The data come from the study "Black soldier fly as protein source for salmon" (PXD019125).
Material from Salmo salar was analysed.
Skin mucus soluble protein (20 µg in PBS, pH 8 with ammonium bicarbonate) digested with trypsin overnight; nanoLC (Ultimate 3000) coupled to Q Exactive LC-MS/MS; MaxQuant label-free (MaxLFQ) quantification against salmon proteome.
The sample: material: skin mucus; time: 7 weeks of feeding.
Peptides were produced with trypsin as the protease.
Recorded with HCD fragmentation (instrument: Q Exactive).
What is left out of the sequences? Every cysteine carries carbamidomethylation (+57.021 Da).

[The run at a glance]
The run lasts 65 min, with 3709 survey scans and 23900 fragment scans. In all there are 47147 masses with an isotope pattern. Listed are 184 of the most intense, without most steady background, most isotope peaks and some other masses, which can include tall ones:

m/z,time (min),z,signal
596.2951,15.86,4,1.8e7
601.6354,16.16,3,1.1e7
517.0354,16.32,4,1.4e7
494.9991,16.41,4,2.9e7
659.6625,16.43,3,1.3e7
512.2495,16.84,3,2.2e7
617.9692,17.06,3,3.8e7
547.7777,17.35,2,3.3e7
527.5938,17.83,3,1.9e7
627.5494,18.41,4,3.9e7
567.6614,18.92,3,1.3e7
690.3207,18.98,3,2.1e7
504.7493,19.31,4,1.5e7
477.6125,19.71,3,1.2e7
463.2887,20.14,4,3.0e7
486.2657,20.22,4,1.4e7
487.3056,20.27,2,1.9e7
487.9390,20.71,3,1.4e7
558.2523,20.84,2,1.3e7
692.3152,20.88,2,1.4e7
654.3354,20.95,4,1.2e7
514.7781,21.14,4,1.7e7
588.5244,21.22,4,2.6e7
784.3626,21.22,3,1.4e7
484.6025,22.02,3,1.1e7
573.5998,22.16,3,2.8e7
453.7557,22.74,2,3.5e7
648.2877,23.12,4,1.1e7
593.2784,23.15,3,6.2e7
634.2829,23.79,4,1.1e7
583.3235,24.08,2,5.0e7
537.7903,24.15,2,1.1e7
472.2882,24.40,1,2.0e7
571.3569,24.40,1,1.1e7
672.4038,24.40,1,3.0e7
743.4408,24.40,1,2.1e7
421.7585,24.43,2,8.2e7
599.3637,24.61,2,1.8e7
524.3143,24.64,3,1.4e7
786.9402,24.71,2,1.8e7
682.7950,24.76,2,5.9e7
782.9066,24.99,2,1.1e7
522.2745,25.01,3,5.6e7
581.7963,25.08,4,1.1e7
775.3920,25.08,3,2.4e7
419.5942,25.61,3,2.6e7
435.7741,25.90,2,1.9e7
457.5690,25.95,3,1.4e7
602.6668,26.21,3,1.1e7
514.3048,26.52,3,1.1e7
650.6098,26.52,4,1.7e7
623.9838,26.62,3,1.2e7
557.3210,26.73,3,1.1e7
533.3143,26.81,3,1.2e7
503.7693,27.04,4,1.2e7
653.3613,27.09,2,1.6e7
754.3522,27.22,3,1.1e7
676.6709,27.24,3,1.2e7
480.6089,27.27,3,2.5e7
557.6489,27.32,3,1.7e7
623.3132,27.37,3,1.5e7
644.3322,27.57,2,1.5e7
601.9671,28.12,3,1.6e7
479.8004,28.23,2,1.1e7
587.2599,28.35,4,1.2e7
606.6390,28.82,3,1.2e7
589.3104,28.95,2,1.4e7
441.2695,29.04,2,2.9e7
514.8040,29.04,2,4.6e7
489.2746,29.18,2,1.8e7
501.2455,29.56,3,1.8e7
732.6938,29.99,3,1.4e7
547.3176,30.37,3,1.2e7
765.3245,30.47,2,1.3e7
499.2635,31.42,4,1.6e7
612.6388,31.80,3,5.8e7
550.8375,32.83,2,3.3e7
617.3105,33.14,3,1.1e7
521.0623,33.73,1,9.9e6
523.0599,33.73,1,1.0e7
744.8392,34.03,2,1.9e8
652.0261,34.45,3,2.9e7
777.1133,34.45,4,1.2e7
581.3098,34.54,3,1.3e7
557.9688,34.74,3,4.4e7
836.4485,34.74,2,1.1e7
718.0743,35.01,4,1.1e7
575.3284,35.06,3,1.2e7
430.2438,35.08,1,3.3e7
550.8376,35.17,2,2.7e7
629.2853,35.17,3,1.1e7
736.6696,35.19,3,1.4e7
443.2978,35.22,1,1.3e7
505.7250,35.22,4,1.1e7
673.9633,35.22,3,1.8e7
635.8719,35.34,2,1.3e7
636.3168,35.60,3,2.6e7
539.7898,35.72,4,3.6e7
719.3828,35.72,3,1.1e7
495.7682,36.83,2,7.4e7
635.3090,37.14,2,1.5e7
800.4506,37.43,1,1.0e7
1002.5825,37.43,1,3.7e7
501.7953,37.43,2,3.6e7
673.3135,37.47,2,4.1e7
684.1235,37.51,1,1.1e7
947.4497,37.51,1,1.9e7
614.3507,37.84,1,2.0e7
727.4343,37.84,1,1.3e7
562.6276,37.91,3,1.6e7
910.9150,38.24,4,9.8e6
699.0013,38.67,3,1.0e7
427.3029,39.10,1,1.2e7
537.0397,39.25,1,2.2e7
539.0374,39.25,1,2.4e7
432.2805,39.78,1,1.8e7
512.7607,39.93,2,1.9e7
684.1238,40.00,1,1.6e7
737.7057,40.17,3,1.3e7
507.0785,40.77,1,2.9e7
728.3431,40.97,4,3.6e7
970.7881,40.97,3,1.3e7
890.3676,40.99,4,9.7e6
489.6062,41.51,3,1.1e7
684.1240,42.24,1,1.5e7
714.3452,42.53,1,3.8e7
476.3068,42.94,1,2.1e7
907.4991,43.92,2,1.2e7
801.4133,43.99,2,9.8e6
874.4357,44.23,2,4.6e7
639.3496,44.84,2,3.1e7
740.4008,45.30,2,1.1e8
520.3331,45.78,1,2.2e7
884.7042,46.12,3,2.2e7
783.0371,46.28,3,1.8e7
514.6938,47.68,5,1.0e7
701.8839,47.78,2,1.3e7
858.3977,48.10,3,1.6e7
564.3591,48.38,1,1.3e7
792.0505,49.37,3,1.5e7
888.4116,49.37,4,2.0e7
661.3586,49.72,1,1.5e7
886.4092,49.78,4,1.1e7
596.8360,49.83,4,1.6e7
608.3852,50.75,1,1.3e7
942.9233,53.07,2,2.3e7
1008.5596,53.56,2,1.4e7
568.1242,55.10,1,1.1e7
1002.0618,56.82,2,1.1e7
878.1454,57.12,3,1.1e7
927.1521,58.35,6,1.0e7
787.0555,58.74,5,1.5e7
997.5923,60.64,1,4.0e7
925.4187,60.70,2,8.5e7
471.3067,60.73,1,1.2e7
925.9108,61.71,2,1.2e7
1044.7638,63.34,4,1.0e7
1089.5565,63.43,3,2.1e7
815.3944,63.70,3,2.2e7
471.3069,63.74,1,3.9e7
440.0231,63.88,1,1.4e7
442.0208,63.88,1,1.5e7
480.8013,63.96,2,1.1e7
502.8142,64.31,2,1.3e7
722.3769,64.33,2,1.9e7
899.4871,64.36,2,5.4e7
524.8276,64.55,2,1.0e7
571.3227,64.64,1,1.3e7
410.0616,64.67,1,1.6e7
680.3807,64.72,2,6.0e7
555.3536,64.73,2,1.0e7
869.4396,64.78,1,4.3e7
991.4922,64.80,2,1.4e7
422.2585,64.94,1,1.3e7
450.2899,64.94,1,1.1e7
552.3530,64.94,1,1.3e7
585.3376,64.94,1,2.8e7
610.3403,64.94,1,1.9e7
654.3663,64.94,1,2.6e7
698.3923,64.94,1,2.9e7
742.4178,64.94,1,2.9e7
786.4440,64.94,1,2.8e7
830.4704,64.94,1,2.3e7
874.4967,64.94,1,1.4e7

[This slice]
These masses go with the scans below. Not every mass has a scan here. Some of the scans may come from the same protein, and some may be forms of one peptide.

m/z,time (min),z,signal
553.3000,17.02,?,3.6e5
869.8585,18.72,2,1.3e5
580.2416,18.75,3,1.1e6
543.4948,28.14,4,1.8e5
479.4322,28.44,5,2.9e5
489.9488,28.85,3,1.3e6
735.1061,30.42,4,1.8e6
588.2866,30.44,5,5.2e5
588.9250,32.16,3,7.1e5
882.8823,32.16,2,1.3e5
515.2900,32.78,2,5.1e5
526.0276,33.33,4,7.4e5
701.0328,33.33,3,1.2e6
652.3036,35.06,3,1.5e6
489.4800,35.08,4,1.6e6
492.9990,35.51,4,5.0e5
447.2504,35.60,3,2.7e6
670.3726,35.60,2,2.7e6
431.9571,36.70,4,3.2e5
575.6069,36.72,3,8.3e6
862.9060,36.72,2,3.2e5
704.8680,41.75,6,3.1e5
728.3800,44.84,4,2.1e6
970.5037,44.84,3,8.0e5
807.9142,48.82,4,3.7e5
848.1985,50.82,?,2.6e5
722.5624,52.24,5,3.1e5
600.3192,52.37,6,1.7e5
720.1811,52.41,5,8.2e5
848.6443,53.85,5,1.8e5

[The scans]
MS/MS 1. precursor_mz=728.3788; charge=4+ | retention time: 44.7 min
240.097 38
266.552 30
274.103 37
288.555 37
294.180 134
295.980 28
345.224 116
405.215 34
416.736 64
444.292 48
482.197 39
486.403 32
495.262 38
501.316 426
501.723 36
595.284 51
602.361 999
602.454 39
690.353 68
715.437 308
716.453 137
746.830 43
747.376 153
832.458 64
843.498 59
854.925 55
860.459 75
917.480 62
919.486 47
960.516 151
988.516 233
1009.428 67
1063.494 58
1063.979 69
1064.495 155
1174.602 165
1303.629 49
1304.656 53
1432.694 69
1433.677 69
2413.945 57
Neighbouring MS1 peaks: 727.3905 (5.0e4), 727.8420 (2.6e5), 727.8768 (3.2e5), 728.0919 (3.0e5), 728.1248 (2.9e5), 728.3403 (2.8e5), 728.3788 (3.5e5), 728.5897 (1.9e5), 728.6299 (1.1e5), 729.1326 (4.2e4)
Explained peaks: 345.224: y3; 405.215: int(EKF); 444.292: y4; 501.316: y5; 602.361: y6; 690.353: b5; 715.437: y7; 747.376: b6; 843.498: y8; 860.459: b7; 917.480: b8; 960.516: a9; 988.516: b9; 1174.602: b10; 1303.629: b11; 1432.694: b12
Peptide call: YLRQEGLGAWEEKFTEQQITGVGLR via the M+2 peak, probability 0.95
Protein: Deoxynucleoside triphosphate triphosphohydrolase SAMHD1 (LOC106591291, A0ABM3EGV4)

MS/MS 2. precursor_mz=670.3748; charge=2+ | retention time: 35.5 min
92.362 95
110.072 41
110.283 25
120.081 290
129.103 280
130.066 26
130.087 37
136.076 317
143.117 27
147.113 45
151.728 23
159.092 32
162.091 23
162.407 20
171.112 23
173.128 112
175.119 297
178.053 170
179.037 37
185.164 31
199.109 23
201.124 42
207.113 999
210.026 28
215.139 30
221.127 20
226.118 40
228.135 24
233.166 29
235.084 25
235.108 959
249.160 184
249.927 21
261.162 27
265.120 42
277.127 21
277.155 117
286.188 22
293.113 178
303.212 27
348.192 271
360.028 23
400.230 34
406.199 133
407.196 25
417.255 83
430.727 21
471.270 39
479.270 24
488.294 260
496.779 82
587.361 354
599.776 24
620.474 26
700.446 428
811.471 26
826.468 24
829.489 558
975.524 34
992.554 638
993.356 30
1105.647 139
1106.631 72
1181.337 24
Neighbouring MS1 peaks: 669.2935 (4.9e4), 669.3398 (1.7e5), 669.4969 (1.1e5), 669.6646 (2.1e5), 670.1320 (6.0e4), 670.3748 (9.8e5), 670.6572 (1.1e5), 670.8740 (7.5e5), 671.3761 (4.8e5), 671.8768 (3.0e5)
Explained peaks: 120.081: immonium F; 136.076: immonium Y; 143.117: int(VA-CO); 171.112: int(VA); 175.119: y1; 207.113: a2; 233.166: int(FL-CO); 235.108: b2; 249.160: int(LY-CO); 261.162: int(FL); 265.120: int(YE-CO); 277.155: int(LY); 286.188: y2-NH3; 293.113: int(YE); 303.212: y2; 348.192: b3; 400.230: y3-NH3; 406.199: int(LYE); 417.255: y3; 471.270: y4-NH3; 488.294: y4; 496.779: y8(2+); 587.361: y5; 700.446: y6; 811.471: y7-H2O; 829.489: y7; 975.524: y8-NH3; 992.554: y8
Peptide call: SFLYEIVANKR, probability 0.99
Protein: Deoxynucleoside triphosphate triphosphohydrolase SAMHD1 (LOC106591291, A0ABM3EGV4)

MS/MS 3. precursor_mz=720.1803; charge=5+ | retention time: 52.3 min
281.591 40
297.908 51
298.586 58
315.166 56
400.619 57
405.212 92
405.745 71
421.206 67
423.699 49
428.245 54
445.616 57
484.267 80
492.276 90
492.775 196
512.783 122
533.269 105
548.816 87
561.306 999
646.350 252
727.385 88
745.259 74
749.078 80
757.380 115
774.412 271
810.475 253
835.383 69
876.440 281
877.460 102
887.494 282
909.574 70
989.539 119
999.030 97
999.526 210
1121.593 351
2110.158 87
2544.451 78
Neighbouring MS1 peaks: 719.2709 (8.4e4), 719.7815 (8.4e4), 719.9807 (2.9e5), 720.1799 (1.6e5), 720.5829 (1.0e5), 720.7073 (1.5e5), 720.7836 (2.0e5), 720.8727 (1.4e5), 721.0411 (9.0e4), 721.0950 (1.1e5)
Explained peaks: 315.166: y7-NH3(2+); 405.212: y5; 512.783: y10(2+); 533.269: y6; 561.306: y11(2+); 646.350: y7; 727.385: b6; 757.380: y8-NH3; 774.412: y8; 887.494: y9; 999.030: y19(2+); 999.526: y19(2+) iso1; 1121.593: y11; 2110.158: y20
Peptide call: AYQHKVGNIIETMITEAFIKADPHIQIQGSGGK via the M+2 peak, probability 0.80; AYQHKVGN[Deamidated]IIETMITEAFIKADPHIQIQGSGGK via the M+1 peak, probability 0.05
A deamidated peptide is hard to tell from a heavier isotope of the unmodified one.
Protein: Deoxynucleoside triphosphate triphosphohydrolase SAMHD1 (LOC106591291, A0ABM3EGV4)

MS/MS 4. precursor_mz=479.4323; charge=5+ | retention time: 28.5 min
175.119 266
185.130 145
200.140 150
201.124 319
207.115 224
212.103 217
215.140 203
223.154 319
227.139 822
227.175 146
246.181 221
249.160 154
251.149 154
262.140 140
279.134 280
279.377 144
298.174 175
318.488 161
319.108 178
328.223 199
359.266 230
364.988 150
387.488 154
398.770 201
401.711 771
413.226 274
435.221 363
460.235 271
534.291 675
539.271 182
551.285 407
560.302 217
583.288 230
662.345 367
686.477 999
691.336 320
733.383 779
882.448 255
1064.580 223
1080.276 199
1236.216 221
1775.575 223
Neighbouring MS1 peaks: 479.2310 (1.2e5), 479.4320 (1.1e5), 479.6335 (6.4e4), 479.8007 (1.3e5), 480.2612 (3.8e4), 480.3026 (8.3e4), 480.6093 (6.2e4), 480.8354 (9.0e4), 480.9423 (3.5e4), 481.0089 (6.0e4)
Explained peaks: 175.119: y1; 207.115: y3(2+); 223.154: a2; 251.149: b2; 413.226: y3; 560.302: y4; 691.336: y5
Peptide call: HICTRDKEVGNLYDMFHTR via the M+1 peak, probability 0.75
Protein: Deoxynucleoside triphosphate triphosphohydrolase SAMHD1 (LOC106591291, A0ABM3EGV4), if the peptide is right

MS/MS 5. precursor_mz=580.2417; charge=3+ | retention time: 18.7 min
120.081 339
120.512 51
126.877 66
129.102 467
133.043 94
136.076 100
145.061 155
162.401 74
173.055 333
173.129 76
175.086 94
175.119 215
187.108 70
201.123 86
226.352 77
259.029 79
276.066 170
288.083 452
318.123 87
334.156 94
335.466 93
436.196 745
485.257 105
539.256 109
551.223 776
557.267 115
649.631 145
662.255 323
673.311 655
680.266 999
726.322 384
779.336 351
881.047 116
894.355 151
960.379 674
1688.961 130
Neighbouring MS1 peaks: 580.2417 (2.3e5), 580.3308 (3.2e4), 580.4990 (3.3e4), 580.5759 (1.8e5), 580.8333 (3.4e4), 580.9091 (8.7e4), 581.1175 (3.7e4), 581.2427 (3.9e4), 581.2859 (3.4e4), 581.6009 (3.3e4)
Explained peaks: 133.043: immonium C(cam); 145.061: a2; 173.055: b2; 175.119: y1; 276.066: int(CD); 288.083: b3; 318.123: y2-NH3; 436.196: y3; 539.256: b5-H2O; 551.223: y4; 557.267: b5; 662.255: y5-H2O; 680.266: y5; 726.322: y11(2+); 779.336: y6; 894.355: y7; 960.379: b8
Peptide call: DGDLRQCDVEDTCR, probability 0.99
Protein: a variant or close relative of Deoxynucleoside triphosphate triphosphohydrolase SAMHD1 (LOC106591291, A0ABM3EGV4)

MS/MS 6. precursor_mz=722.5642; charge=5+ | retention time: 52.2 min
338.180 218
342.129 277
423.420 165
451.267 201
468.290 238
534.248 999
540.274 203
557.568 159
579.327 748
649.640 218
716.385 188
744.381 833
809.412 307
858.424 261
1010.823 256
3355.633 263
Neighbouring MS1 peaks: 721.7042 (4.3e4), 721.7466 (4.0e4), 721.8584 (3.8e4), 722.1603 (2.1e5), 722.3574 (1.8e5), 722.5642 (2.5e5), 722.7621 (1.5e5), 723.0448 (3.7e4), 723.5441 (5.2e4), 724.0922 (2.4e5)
Explained peaks: 338.180: b3; 342.129: int(PED); 451.267: b4; 534.248: y4; 579.327: b5; 744.381: y6; 809.412: y13(2+); 858.424: y7
Peptide call: HVTLQPEDFVVHIINMDWGMKEKNPINNMR via the M+3 peak, probability 0.60
Protein: a variant or close relative of Deoxynucleoside triphosphate triphosphohydrolase SAMHD1 (LOC106591291, A0ABM3EGV4), if the peptide is right

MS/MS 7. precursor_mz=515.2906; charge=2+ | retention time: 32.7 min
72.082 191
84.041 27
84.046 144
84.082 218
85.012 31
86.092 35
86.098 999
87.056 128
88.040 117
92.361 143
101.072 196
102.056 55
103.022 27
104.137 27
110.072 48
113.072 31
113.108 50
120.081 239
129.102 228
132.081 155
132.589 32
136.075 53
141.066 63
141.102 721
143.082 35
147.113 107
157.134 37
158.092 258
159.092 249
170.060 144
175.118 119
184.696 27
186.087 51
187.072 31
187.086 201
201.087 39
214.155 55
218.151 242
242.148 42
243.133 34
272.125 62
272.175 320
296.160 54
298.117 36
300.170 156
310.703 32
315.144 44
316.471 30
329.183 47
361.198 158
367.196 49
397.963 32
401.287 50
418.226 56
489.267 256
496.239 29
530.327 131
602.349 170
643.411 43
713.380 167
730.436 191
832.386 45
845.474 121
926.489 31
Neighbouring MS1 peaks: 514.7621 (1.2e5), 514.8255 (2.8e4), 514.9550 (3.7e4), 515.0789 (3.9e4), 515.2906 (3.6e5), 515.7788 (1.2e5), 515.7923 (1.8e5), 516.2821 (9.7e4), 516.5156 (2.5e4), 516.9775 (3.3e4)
Explained peaks: 84.046: immonium E-H2O; 84.082: immonium K-NH3; 86.098: immonium L/I; 101.072: immonium Q; 102.056: immonium E; 129.102: y1-H2O; 147.113: y1; 159.092: immonium W; 218.151: y2; 272.125: int(AAE); 272.175: a2; 300.170: b2; 329.183: y3-H2O; 418.226: y4; 489.267: y5; 602.349: y6; 713.380: y7-NH3
Peptide call: LWQIAAEAK, probability 0.99
Protein: Deoxynucleoside triphosphate triphosphohydrolase SAMHD1 (LOC106591291, A0ABM3EGV4)

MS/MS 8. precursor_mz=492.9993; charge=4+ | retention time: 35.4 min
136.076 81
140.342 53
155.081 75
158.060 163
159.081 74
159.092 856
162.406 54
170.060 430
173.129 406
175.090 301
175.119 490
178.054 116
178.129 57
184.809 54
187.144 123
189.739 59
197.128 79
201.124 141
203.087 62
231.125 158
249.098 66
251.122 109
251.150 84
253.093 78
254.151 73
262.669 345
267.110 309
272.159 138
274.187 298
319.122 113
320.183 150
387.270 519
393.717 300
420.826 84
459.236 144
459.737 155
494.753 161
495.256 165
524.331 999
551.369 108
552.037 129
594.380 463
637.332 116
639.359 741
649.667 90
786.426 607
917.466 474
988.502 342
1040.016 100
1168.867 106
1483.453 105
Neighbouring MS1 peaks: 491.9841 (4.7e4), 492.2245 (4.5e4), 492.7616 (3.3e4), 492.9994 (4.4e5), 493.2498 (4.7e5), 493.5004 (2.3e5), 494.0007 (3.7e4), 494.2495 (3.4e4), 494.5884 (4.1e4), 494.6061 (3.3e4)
Explained peaks: 159.092: immonium W; 173.129: int(SL-CO); 175.090: int(AM-CO); 175.119: y1; 201.124: int(SL); 203.087: int(AM); 249.098: int(HE-H2O); 251.150: int(HL); 253.093: int(DH); 254.151: int(ASL-H2O); 262.669: y4(2+); 267.110: int(HE); 272.159: int(ASL); 274.187: y2; 320.183: y5(2+); 387.270: y3; 393.717: y6(2+); 459.236: y7(2+); 459.737: y7(2+) iso1; 494.753: y8(2+); 495.256: y8(2+) iso1; 524.331: y4; 639.359: y5; 786.426: y6; 917.466: y7; 988.502: y8
Peptide call: WKHEEASLAMFDHLVR, probability 0.99
Protein: Deoxynucleoside triphosphate triphosphohydrolase SAMHD1 (LOC106591291, A0ABM3EGV4)

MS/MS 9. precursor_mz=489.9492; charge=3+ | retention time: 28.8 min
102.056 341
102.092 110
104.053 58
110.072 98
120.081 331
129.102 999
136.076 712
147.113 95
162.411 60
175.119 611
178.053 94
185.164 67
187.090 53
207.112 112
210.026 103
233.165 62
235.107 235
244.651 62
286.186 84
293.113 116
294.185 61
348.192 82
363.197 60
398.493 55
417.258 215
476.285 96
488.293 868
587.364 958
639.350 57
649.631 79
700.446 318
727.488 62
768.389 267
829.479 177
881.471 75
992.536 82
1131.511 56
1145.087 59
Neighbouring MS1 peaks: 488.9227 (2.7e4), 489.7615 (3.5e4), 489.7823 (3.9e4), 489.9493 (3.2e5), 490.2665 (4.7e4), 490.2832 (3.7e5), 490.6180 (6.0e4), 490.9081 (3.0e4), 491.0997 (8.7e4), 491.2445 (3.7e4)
Compared with scan 2, this peptide measures about 128.09 Da heavier. Shared peaks include that scan's y1, y3, y4, y5, y6, y7 and y8. Moved by the same mass: scan 2's b2 to 363.197 (b3 here), b3 to 476.285 (b4 here).
Explained peaks: 102.056: immonium E; 120.081: immonium F; 136.076: immonium Y; 175.119: y1; 207.112: int(SF-CO); 235.107: int(SF); 244.651: y4(2+); 286.186: y2-NH3; 293.113: int(YE); 294.185: y5(2+); 348.192: int(SFL); 363.197: b3; 417.258: y3; 476.285: b4; 488.293: y4; 587.364: y5; 639.350: b5; 700.446: y6; 768.389: b6; 829.479: y7; 881.471: b7; 992.536: y8
Peptide call: KSFLYEIVANKR, probability 0.99
Protein: Deoxynucleoside triphosphate triphosphohydrolase SAMHD1 (LOC106591291, A0ABM3EGV4)

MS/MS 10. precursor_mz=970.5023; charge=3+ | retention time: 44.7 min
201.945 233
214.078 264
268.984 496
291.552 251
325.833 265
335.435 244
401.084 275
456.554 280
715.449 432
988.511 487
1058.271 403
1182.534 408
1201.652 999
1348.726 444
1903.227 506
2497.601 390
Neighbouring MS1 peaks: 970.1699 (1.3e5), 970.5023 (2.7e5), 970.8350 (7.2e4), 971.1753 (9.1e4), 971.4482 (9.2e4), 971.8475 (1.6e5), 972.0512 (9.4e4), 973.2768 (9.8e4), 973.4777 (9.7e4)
Explained peaks: 715.449: y7; 988.511: b9; 1201.652: y11; 1348.726: y12
Peptide call: YLRQEGLGAWEEKFTEQQITGVGLR via the M+1 peak, probability 0.60
Protein: Deoxynucleoside triphosphate triphosphohydrolase SAMHD1 (LOC106591291, A0ABM3EGV4), if the peptide is right

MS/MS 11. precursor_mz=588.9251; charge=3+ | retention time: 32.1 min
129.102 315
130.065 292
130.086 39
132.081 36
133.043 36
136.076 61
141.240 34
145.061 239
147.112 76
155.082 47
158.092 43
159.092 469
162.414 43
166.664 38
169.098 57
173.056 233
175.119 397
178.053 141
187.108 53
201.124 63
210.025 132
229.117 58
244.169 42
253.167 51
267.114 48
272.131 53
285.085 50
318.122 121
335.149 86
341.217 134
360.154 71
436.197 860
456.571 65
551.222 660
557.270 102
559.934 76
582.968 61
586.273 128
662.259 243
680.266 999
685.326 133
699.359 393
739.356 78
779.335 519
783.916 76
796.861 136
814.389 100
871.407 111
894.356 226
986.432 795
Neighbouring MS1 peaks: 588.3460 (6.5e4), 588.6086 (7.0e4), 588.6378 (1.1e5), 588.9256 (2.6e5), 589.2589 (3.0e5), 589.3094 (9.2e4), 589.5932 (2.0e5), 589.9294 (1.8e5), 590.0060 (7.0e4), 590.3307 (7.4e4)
Explained peaks: 133.043: immonium C(cam); 145.061: a2; 158.092: y1-NH3; 159.092: immonium W; 173.056: b2; 175.119: y1; 201.124: int(DL-CO); 229.117: int(DL); 267.114: y4-H2O(2+); 318.122: y2-NH3; 335.149: y2; 436.197: y3; 551.222: y4; 557.270: b5; 586.273: int(RQWD); 662.259: y5-H2O; 680.266: y5; 685.326: b6; 779.335: y6; 796.861: y12(2+); 871.407: b7; 894.356: y7; 986.432: b8
Peptide call: DGDLRQWDVEDTCR, probability 0.99
Protein: Deoxynucleoside triphosphate triphosphohydrolase SAMHD1 (LOC106591291, A0ABM3EGV4)

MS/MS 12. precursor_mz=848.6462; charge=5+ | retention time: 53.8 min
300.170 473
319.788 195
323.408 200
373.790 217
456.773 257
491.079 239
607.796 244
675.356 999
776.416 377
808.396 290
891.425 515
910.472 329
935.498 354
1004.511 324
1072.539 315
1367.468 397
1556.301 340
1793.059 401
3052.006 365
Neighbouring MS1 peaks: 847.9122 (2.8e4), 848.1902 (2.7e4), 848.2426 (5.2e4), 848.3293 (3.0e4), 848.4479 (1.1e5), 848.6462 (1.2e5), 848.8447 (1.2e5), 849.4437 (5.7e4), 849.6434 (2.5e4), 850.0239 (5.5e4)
Explained peaks: 300.170: b2; 675.356: y5; 776.416: y6; 891.425: y7; 910.472: y15-NH3(2+); 1004.511: y8
Peptide call: LWQIAAEAKVFNDPIHGHIEMHPLLVCIIDTPQFQR via the M+2 peak, probability 0.55
Protein: Deoxynucleoside triphosphate triphosphohydrolase SAMHD1 (LOC106591291, A0ABM3EGV4), if the peptide is right

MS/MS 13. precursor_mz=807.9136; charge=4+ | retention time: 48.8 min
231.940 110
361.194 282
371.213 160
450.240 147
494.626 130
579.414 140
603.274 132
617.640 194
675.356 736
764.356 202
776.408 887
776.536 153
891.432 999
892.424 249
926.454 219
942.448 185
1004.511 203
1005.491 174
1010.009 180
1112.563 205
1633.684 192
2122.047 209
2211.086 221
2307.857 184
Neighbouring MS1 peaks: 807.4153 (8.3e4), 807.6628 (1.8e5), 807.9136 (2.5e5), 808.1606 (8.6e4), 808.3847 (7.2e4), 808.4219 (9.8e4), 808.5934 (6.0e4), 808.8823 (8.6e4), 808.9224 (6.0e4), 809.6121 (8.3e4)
Explained peaks: 361.194: b3; 450.240: y3; 617.640: b16(3+); 675.356: y5; 764.356: b13(2+); 776.408: y6; 891.432: y7; 926.454: b24(3+); 1004.511: y8; 1112.563: b10-H2O
Peptide call: VFNDPIHGHIEMHPLLVCIIDTPQFQR via the M+2 peak, probability 0.90
Protein: Deoxynucleoside triphosphate triphosphohydrolase SAMHD1 (LOC106591291, A0ABM3EGV4)

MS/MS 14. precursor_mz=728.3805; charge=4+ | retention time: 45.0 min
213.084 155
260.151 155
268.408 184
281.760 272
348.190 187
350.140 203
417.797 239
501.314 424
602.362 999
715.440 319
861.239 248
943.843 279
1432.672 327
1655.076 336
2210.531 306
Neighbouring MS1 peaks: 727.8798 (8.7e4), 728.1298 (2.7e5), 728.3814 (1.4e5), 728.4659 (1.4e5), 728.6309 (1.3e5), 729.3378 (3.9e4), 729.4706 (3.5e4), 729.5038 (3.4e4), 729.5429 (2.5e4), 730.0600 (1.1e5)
Explained peaks: 501.314: y5; 602.362: y6; 715.440: y7; 1432.672: b12
Peptide call: YLRQEGLGAWEEKFTEQQITGVGLR via the M+2 peak, probability 0.60
Protein: Deoxynucleoside triphosphate triphosphohydrolase SAMHD1 (LOC106591291, A0ABM3EGV4), if the peptide is right

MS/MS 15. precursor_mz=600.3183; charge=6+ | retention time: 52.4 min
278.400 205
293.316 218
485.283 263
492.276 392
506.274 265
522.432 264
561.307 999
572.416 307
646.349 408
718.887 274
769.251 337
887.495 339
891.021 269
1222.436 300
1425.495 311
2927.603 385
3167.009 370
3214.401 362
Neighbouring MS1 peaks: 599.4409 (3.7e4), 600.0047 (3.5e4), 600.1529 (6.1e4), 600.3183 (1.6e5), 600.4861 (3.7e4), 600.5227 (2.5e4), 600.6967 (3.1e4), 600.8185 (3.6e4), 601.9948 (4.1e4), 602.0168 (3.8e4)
Explained peaks: 506.274: b9(2+); 561.307: y11(2+); 646.349: y7; 887.495: y9
Peptide call: AYQHKVGNIIETMITEAFIKADPHIQIQGSGGK via the M+2 peak, probability 0.60
Protein: Deoxynucleoside triphosphate triphosphohydrolase SAMHD1 (LOC106591291, A0ABM3EGV4), if the peptide is right

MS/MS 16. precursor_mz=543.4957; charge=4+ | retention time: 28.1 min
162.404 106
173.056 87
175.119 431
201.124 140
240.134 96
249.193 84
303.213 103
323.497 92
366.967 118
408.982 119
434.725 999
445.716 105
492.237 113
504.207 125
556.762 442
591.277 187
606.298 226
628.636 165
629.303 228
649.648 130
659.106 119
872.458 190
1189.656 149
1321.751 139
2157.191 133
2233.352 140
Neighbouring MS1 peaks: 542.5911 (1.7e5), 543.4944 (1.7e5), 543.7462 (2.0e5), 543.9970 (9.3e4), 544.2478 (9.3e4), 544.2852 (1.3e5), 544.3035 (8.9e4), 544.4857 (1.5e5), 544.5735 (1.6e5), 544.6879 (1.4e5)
Explained peaks: 173.056: b2; 175.119: y1; 434.725: y6(2+); 492.237: y7(2+); 556.762: y8(2+); 606.298: y9(2+); 628.636: y14(3+)
Peptide call: DGDLRQCDVEDTCRYLR, probability 0.90
Protein: a variant or close relative of Deoxynucleoside triphosphate triphosphohydrolase SAMHD1 (LOC106591291, A0ABM3EGV4)

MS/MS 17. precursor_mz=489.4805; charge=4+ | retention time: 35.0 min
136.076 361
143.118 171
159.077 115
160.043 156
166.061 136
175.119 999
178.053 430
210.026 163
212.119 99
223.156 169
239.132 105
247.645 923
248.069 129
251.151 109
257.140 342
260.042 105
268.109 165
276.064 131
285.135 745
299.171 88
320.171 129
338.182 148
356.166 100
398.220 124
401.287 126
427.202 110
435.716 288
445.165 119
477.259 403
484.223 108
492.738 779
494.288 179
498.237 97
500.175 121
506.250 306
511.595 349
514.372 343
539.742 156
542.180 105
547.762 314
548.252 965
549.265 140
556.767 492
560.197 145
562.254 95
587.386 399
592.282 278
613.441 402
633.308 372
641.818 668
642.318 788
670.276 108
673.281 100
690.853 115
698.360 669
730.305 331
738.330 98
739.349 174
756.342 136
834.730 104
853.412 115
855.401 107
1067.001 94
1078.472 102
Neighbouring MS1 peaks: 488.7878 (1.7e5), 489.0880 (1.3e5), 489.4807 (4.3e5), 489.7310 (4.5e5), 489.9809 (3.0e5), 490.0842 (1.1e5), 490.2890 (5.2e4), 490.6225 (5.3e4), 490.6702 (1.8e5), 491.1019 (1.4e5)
Explained peaks: 136.076: immonium Y; 175.119: y1; 223.156: int(HL-CO); 239.132: y3-NH3(2+); 247.645: y3(2+); 248.069: a2; 251.151: int(HL); 257.140: int(FH-CO); 276.064: b2; 285.135: int(FH); 299.171: int(GIQ); 320.171: int(YR); 398.220: int(FHL); 427.202: y6-NH3(2+); 435.716: y6(2+); 445.165: int(CFH); 477.259: y3-NH3; 484.223: y7-NH3(2+); 492.738: y7(2+); 494.288: y3; 511.595: y12(3+); 542.180: b4-H2O; 547.762: y8-H2O(2+); 548.252: y8-NH3(2+); 556.767: y8(2+); 560.197: b4; 592.282: y4-NH3; 633.308: y10-NH3(2+); 641.818: y10(2+); 642.318: y10(2+) iso1; 673.281: b5; 698.360: y11(2+); 730.305: b6; 739.349: y5-NH3
Peptide call: DCFHLGIQNNFDYRR, probability 0.99
Protein: Deoxynucleoside triphosphate triphosphohydrolase SAMHD1 (LOC106591291, A0ABM3EGV4)

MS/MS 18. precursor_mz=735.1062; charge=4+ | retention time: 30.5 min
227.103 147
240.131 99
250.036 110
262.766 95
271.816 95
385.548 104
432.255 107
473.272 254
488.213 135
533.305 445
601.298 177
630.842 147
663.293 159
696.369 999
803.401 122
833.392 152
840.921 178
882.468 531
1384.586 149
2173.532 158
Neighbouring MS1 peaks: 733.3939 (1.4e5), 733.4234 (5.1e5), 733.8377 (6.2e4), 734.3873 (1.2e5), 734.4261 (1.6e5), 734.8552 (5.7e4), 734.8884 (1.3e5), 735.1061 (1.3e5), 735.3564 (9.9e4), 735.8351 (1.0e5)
Explained peaks: 227.103: int(PE); 432.255: y4; 488.213: b4; 533.305: y5; 601.298: b5; 696.369: y6; 882.468: y8
Peptide call: SREDLPTADSDHFKTPEQSVYTGLSR via the M+1 peak, probability 0.60
Protein: Deoxynucleoside triphosphate triphosphohydrolase SAMHD1 (LOC106591291, A0ABM3EGV4), if the peptide is right

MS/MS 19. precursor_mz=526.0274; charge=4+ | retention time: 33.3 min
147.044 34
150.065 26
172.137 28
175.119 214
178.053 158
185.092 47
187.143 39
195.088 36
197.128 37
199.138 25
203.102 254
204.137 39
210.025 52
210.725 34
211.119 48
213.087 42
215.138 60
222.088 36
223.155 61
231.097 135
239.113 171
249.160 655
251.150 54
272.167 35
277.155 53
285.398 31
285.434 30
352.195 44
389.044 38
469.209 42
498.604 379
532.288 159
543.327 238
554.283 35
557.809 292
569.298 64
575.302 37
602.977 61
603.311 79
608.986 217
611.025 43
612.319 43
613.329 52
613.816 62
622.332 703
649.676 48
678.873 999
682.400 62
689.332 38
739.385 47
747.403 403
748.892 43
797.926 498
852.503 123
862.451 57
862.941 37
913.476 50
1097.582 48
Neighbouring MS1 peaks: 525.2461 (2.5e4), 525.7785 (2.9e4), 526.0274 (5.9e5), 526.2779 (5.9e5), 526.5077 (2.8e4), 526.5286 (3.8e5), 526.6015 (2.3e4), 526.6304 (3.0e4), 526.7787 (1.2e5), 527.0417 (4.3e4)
Explained peaks: 175.119: y1; 187.143: int(LT-CO); 197.128: int(LT-H2O); 203.102: int(TE-CO); 211.119: int(TH-CO); 213.087: int(TE-H2O); 215.138: int(LT); 223.155: int(HL-CO); 231.097: int(TE); 239.113: int(TH); 249.160: a2; 251.150: int(HL); 272.167: y5(2+); 277.155: b2; 498.604: y13(3+); 532.288: y14(3+); 543.327: y5; 557.809: y10(2+); 575.302: y15(3+); 608.986: y16(3+); 613.329: y11-H2O(2+); 613.816: y11-NH3(2+); 622.332: y11(2+); 678.873: y12(2+); 682.400: y6-NH3; 747.403: y13(2+); 797.926: y14(2+); 852.503: y8-NH3; 862.451: y15(2+); 913.476: b16(2+); 1097.582: y10-NH3
Peptide call: YLTETHLENMGIRPLGTR, probability 0.99
Protein: Deoxynucleoside triphosphate triphosphohydrolase SAMHD1 (LOC106591291, A0ABM3EGV4)

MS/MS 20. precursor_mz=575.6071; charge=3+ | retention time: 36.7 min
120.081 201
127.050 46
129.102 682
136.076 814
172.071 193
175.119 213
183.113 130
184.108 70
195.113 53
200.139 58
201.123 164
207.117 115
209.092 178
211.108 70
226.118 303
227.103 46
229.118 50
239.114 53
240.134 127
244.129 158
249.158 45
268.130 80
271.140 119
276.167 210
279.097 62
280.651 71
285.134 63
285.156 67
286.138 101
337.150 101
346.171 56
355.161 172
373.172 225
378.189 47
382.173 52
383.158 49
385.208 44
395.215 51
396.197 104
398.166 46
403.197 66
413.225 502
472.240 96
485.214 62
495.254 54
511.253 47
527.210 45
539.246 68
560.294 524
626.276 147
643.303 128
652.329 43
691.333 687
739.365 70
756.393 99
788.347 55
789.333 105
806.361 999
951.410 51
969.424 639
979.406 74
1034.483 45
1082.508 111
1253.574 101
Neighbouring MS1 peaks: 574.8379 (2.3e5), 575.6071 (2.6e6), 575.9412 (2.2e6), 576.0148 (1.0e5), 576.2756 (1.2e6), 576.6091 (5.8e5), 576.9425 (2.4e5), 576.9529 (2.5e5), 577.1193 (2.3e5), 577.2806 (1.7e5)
Explained peaks: 120.081: immonium F; 136.076: immonium Y; 172.071: int(GN); 175.119: y1; 201.123: int(EV-CO); 207.117: y3(2+); 211.108: int(EV-H2O); 226.118: b2-H2O; 227.103: b2-NH3; 229.118: int(EV); 239.114: int(HT); 244.129: b2; 268.130: int(EVG-H2O); 271.140: int(VGN); 276.167: y2; 279.097: int(YD); 280.651: y4(2+); 285.134: int(FH); 285.156: int(GNL); 286.138: int(EVG); 346.171: y5(2+); 355.161: b3-H2O; 373.172: b3; 395.215: y3-H2O; 396.197: y3-NH3; 413.225: y3; 472.240: b4; 485.214: y7(2+); 511.253: b5-H2O; 560.294: y4; 626.276: b6-NH3; 643.303: b6; 691.333: y5; 739.365: b7-NH3; 756.393: b7; 788.347: y6-H2O; 789.333: y6-NH3; 806.361: y6; 951.410: y7-H2O; 969.424: y7; 1034.483: b9; 1082.508: y8; 1253.574: y10
Peptide call: DKEVGNLYDMFHTR, probability 0.99
Protein: Deoxynucleoside triphosphate triphosphohydrolase SAMHD1 (LOC106591291, A0ABM3EGV4)

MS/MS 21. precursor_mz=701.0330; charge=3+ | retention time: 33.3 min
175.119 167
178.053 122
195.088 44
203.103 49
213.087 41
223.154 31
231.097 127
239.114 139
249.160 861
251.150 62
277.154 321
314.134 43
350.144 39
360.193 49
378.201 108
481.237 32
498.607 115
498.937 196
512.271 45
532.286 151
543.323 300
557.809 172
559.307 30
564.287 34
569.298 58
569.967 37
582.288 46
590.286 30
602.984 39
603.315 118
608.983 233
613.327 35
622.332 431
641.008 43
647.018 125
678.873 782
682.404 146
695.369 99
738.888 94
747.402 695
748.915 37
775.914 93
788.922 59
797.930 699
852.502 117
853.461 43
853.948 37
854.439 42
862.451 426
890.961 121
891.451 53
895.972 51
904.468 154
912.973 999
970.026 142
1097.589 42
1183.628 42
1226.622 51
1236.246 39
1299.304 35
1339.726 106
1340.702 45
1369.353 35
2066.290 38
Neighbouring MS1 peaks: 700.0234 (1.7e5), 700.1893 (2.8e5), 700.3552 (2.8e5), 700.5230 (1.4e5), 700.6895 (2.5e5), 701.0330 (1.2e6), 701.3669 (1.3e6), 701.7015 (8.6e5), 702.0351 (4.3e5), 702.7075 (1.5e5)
Same neutral mass as scan 19, in a different charge state and at about the same time. The peaks in common include scan 19's y5, y10(2+), y11(2+), y12(2+), y13(2+), y14(2+), y15(2+) and y16(3+).
Explained peaks: 175.119: y1; 203.103: int(TE-CO); 213.087: int(TE-H2O); 223.154: int(HL-CO); 231.097: int(TE); 239.114: int(TH); 249.160: a2; 251.150: int(HL); 277.154: b2; 360.193: b3-H2O; 378.201: b3; 481.237: int(ETHL); 543.323: y5; 557.809: y10(2+); 590.286: b5-H2O; 608.983: y16(3+); 613.327: y11-H2O(2+); 622.332: y11(2+); 678.873: y12(2+); 682.404: y6-NH3; 738.888: y13-NH3(2+); 747.402: y13(2+); 788.922: y14-H2O(2+); 797.930: y14(2+); 852.502: y8-NH3; 862.451: y15(2+); 904.468: b16-H2O(2+); 912.973: y16(2+); 1097.589: y10-NH3; 1226.622: y11-NH3; 1339.726: y12-NH3
Peptide call: YLTETHLENMGIRPLGTR, probability 0.99
Protein: Deoxynucleoside triphosphate triphosphohydrolase SAMHD1 (LOC106591291, A0ABM3EGV4)

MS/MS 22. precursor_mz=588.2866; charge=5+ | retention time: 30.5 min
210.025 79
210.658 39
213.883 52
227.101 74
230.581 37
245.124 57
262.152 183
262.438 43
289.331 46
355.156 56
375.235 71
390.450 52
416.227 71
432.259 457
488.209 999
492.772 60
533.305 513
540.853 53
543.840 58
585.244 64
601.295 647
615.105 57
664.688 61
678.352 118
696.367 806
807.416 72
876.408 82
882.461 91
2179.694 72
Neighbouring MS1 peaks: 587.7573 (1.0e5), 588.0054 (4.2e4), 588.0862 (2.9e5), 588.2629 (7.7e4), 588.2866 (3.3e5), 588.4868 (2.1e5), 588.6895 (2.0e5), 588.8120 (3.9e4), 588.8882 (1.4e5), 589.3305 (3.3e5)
Explained peaks: 227.101: int(PE); 245.124: y2-NH3; 262.152: y2; 375.235: y3; 432.259: y4; 488.209: b4; 533.305: y5; 601.295: b5; 678.352: y6-H2O; 696.367: y6; 882.461: y8
Peptide call: SREDLPTADSDHFKTPEQSVYTGLSR via the M+1 peak, probability 0.90
Protein: Deoxynucleoside triphosphate triphosphohydrolase SAMHD1 (LOC106591291, A0ABM3EGV4)

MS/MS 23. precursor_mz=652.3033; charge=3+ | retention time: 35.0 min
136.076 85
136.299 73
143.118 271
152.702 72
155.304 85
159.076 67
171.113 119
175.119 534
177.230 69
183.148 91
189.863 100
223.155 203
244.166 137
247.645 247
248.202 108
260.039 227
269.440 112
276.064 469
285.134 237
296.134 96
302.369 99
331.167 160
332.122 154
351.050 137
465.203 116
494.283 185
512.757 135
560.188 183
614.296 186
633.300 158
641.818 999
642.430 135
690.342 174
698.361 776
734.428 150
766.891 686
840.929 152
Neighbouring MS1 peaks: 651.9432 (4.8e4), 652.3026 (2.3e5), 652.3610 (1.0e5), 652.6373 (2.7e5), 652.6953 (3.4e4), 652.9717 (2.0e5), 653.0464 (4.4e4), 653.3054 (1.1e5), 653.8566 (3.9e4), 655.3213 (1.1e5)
The same neutral mass as scan 17, in a different charge state and at about the same time. Recurring here: scan 17's b2, b4, y1, y3, y3(2+), y10(2+) and y11(2+).
Explained peaks: 136.076: immonium Y; 143.118: int(LG-CO); 171.113: int(LG); 175.119: y1; 247.645: y3(2+); 276.064: b2; 285.134: int(FH); 494.283: y3; 560.188: b4; 633.300: y10-NH3(2+); 641.818: y10(2+); 698.361: y11(2+); 766.891: y12(2+)
Peptide call: DCFHLGIQNNFDYRR, probability 0.90
Protein: Deoxynucleoside triphosphate triphosphohydrolase SAMHD1 (LOC106591291, A0ABM3EGV4)

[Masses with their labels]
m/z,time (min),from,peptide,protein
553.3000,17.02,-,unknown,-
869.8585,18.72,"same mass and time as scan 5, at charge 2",DGDLRQCDVEDTCR,a variant or close relative of Deoxynucleoside triphosphate triphosphohydrolase SAMHD1 (A0ABM3EGV4)
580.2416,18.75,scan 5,DGDLRQCDVEDTCR,a variant or close relative of Deoxynucleoside triphosphate triphosphohydrolase SAMHD1 (A0ABM3EGV4)
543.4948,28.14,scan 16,DGDLRQCDVEDTCRYLR,a variant or close relative of Deoxynucleoside triphosphate triphosphohydrolase SAMHD1 (A0ABM3EGV4)
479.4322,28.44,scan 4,HICTRDKEVGNLYDMFHTR via the M+1 peak (uncertain),"Deoxynucleoside triphosphate triphosphohydrolase SAMHD1 (A0ABM3EGV4), if the peptide is right"
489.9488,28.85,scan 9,KSFLYEIVANKR,Deoxynucleoside triphosphate triphosphohydrolase SAMHD1 (A0ABM3EGV4)
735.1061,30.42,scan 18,SREDLPTADSDHFKTPEQSVYTGLSR via the M+1 peak (uncertain),"Deoxynucleoside triphosphate triphosphohydrolase SAMHD1 (A0ABM3EGV4), if the peptide is right"
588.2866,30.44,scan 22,SREDLPTADSDHFKTPEQSVYTGLSR via the M+1 peak,Deoxynucleoside triphosphate triphosphohydrolase SAMHD1 (A0ABM3EGV4)
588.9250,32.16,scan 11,DGDLRQWDVEDTCR,Deoxynucleoside triphosphate triphosphohydrolase SAMHD1 (A0ABM3EGV4)
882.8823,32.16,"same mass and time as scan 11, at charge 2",DGDLRQWDVEDTCR,Deoxynucleoside triphosphate triphosphohydrolase SAMHD1 (A0ABM3EGV4)
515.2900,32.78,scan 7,LWQIAAEAK,Deoxynucleoside triphosphate triphosphohydrolase SAMHD1 (A0ABM3EGV4)
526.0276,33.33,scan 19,YLTETHLENMGIRPLGTR,Deoxynucleoside triphosphate triphosphohydrolase SAMHD1 (A0ABM3EGV4)
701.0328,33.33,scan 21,YLTETHLENMGIRPLGTR,Deoxynucleoside triphosphate triphosphohydrolase SAMHD1 (A0ABM3EGV4)
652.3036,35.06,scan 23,DCFHLGIQNNFDYRR,Deoxynucleoside triphosphate triphosphohydrolase SAMHD1 (A0ABM3EGV4)
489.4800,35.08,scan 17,DCFHLGIQNNFDYRR,Deoxynucleoside triphosphate triphosphohydrolase SAMHD1 (A0ABM3EGV4)
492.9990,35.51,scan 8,WKHEEASLAMFDHLVR,Deoxynucleoside triphosphate triphosphohydrolase SAMHD1 (A0ABM3EGV4)
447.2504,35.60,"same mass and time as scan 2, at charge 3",SFLYEIVANKR,Deoxynucleoside triphosphate triphosphohydrolase SAMHD1 (A0ABM3EGV4)
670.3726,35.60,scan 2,SFLYEIVANKR,Deoxynucleoside triphosphate triphosphohydrolase SAMHD1 (A0ABM3EGV4)
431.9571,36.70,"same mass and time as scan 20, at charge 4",DKEVGNLYDMFHTR,Deoxynucleoside triphosphate triphosphohydrolase SAMHD1 (A0ABM3EGV4)
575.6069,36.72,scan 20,DKEVGNLYDMFHTR,Deoxynucleoside triphosphate triphosphohydrolase SAMHD1 (A0ABM3EGV4)
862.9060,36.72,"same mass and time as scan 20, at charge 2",DKEVGNLYDMFHTR,Deoxynucleoside triphosphate triphosphohydrolase SAMHD1 (A0ABM3EGV4)
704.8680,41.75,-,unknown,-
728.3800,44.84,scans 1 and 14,YLRQEGLGAWEEKFTEQQITGVGLR via the M+2 peak,Deoxynucleoside triphosphate triphosphohydrolase SAMHD1 (A0ABM3EGV4)
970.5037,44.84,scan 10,YLRQEGLGAWEEKFTEQQITGVGLR via the M+1 peak (uncertain),"Deoxynucleoside triphosphate triphosphohydrolase SAMHD1 (A0ABM3EGV4), if the peptide is right"
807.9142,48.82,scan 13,VFNDPIHGHIEMHPLLVCIIDTPQFQR via the M+2 peak,Deoxynucleoside triphosphate triphosphohydrolase SAMHD1 (A0ABM3EGV4)
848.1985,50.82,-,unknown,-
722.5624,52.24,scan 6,HVTLQPEDFVVHIINMDWGMKEKNPINNMR via the M+3 peak (uncertain),"a variant or close relative of Deoxynucleoside triphosphate triphosphohydrolase SAMHD1 (A0ABM3EGV4), if the peptide is right"
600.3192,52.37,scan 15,AYQHKVGNIIETMITEAFIKADPHIQIQGSGGK via the M+2 peak (uncertain),"Deoxynucleoside triphosphate triphosphohydrolase SAMHD1 (A0ABM3EGV4), if the peptide is right"
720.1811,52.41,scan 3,AYQHKVGNIIETMITEAFIKADPHIQIQGSGGK via the M+2 peak (uncertain),Deoxynucleoside triphosphate triphosphohydrolase SAMHD1 (A0ABM3EGV4)
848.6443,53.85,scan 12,LWQIAAEAKVFNDPIHGHIEMHPLLVCIIDTPQFQR via the M+2 peak (uncertain),"Deoxynucleoside triphosphate triphosphohydrolase SAMHD1 (A0ABM3EGV4), if the peptide is right"

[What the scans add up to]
- Scans 1, 2, 3, 5, 7, 8, 9, 11, 13, 16, 17, 19, 20, 21, 22 and 23: 14 peptides of Deoxynucleoside triphosphate triphosphohydrolase SAMHD1 (LOC106591291, A0ABM3EGV4) or of its close relatives. Scans 4, 6, 10, 12, 14, 15 and 18 may belong here too.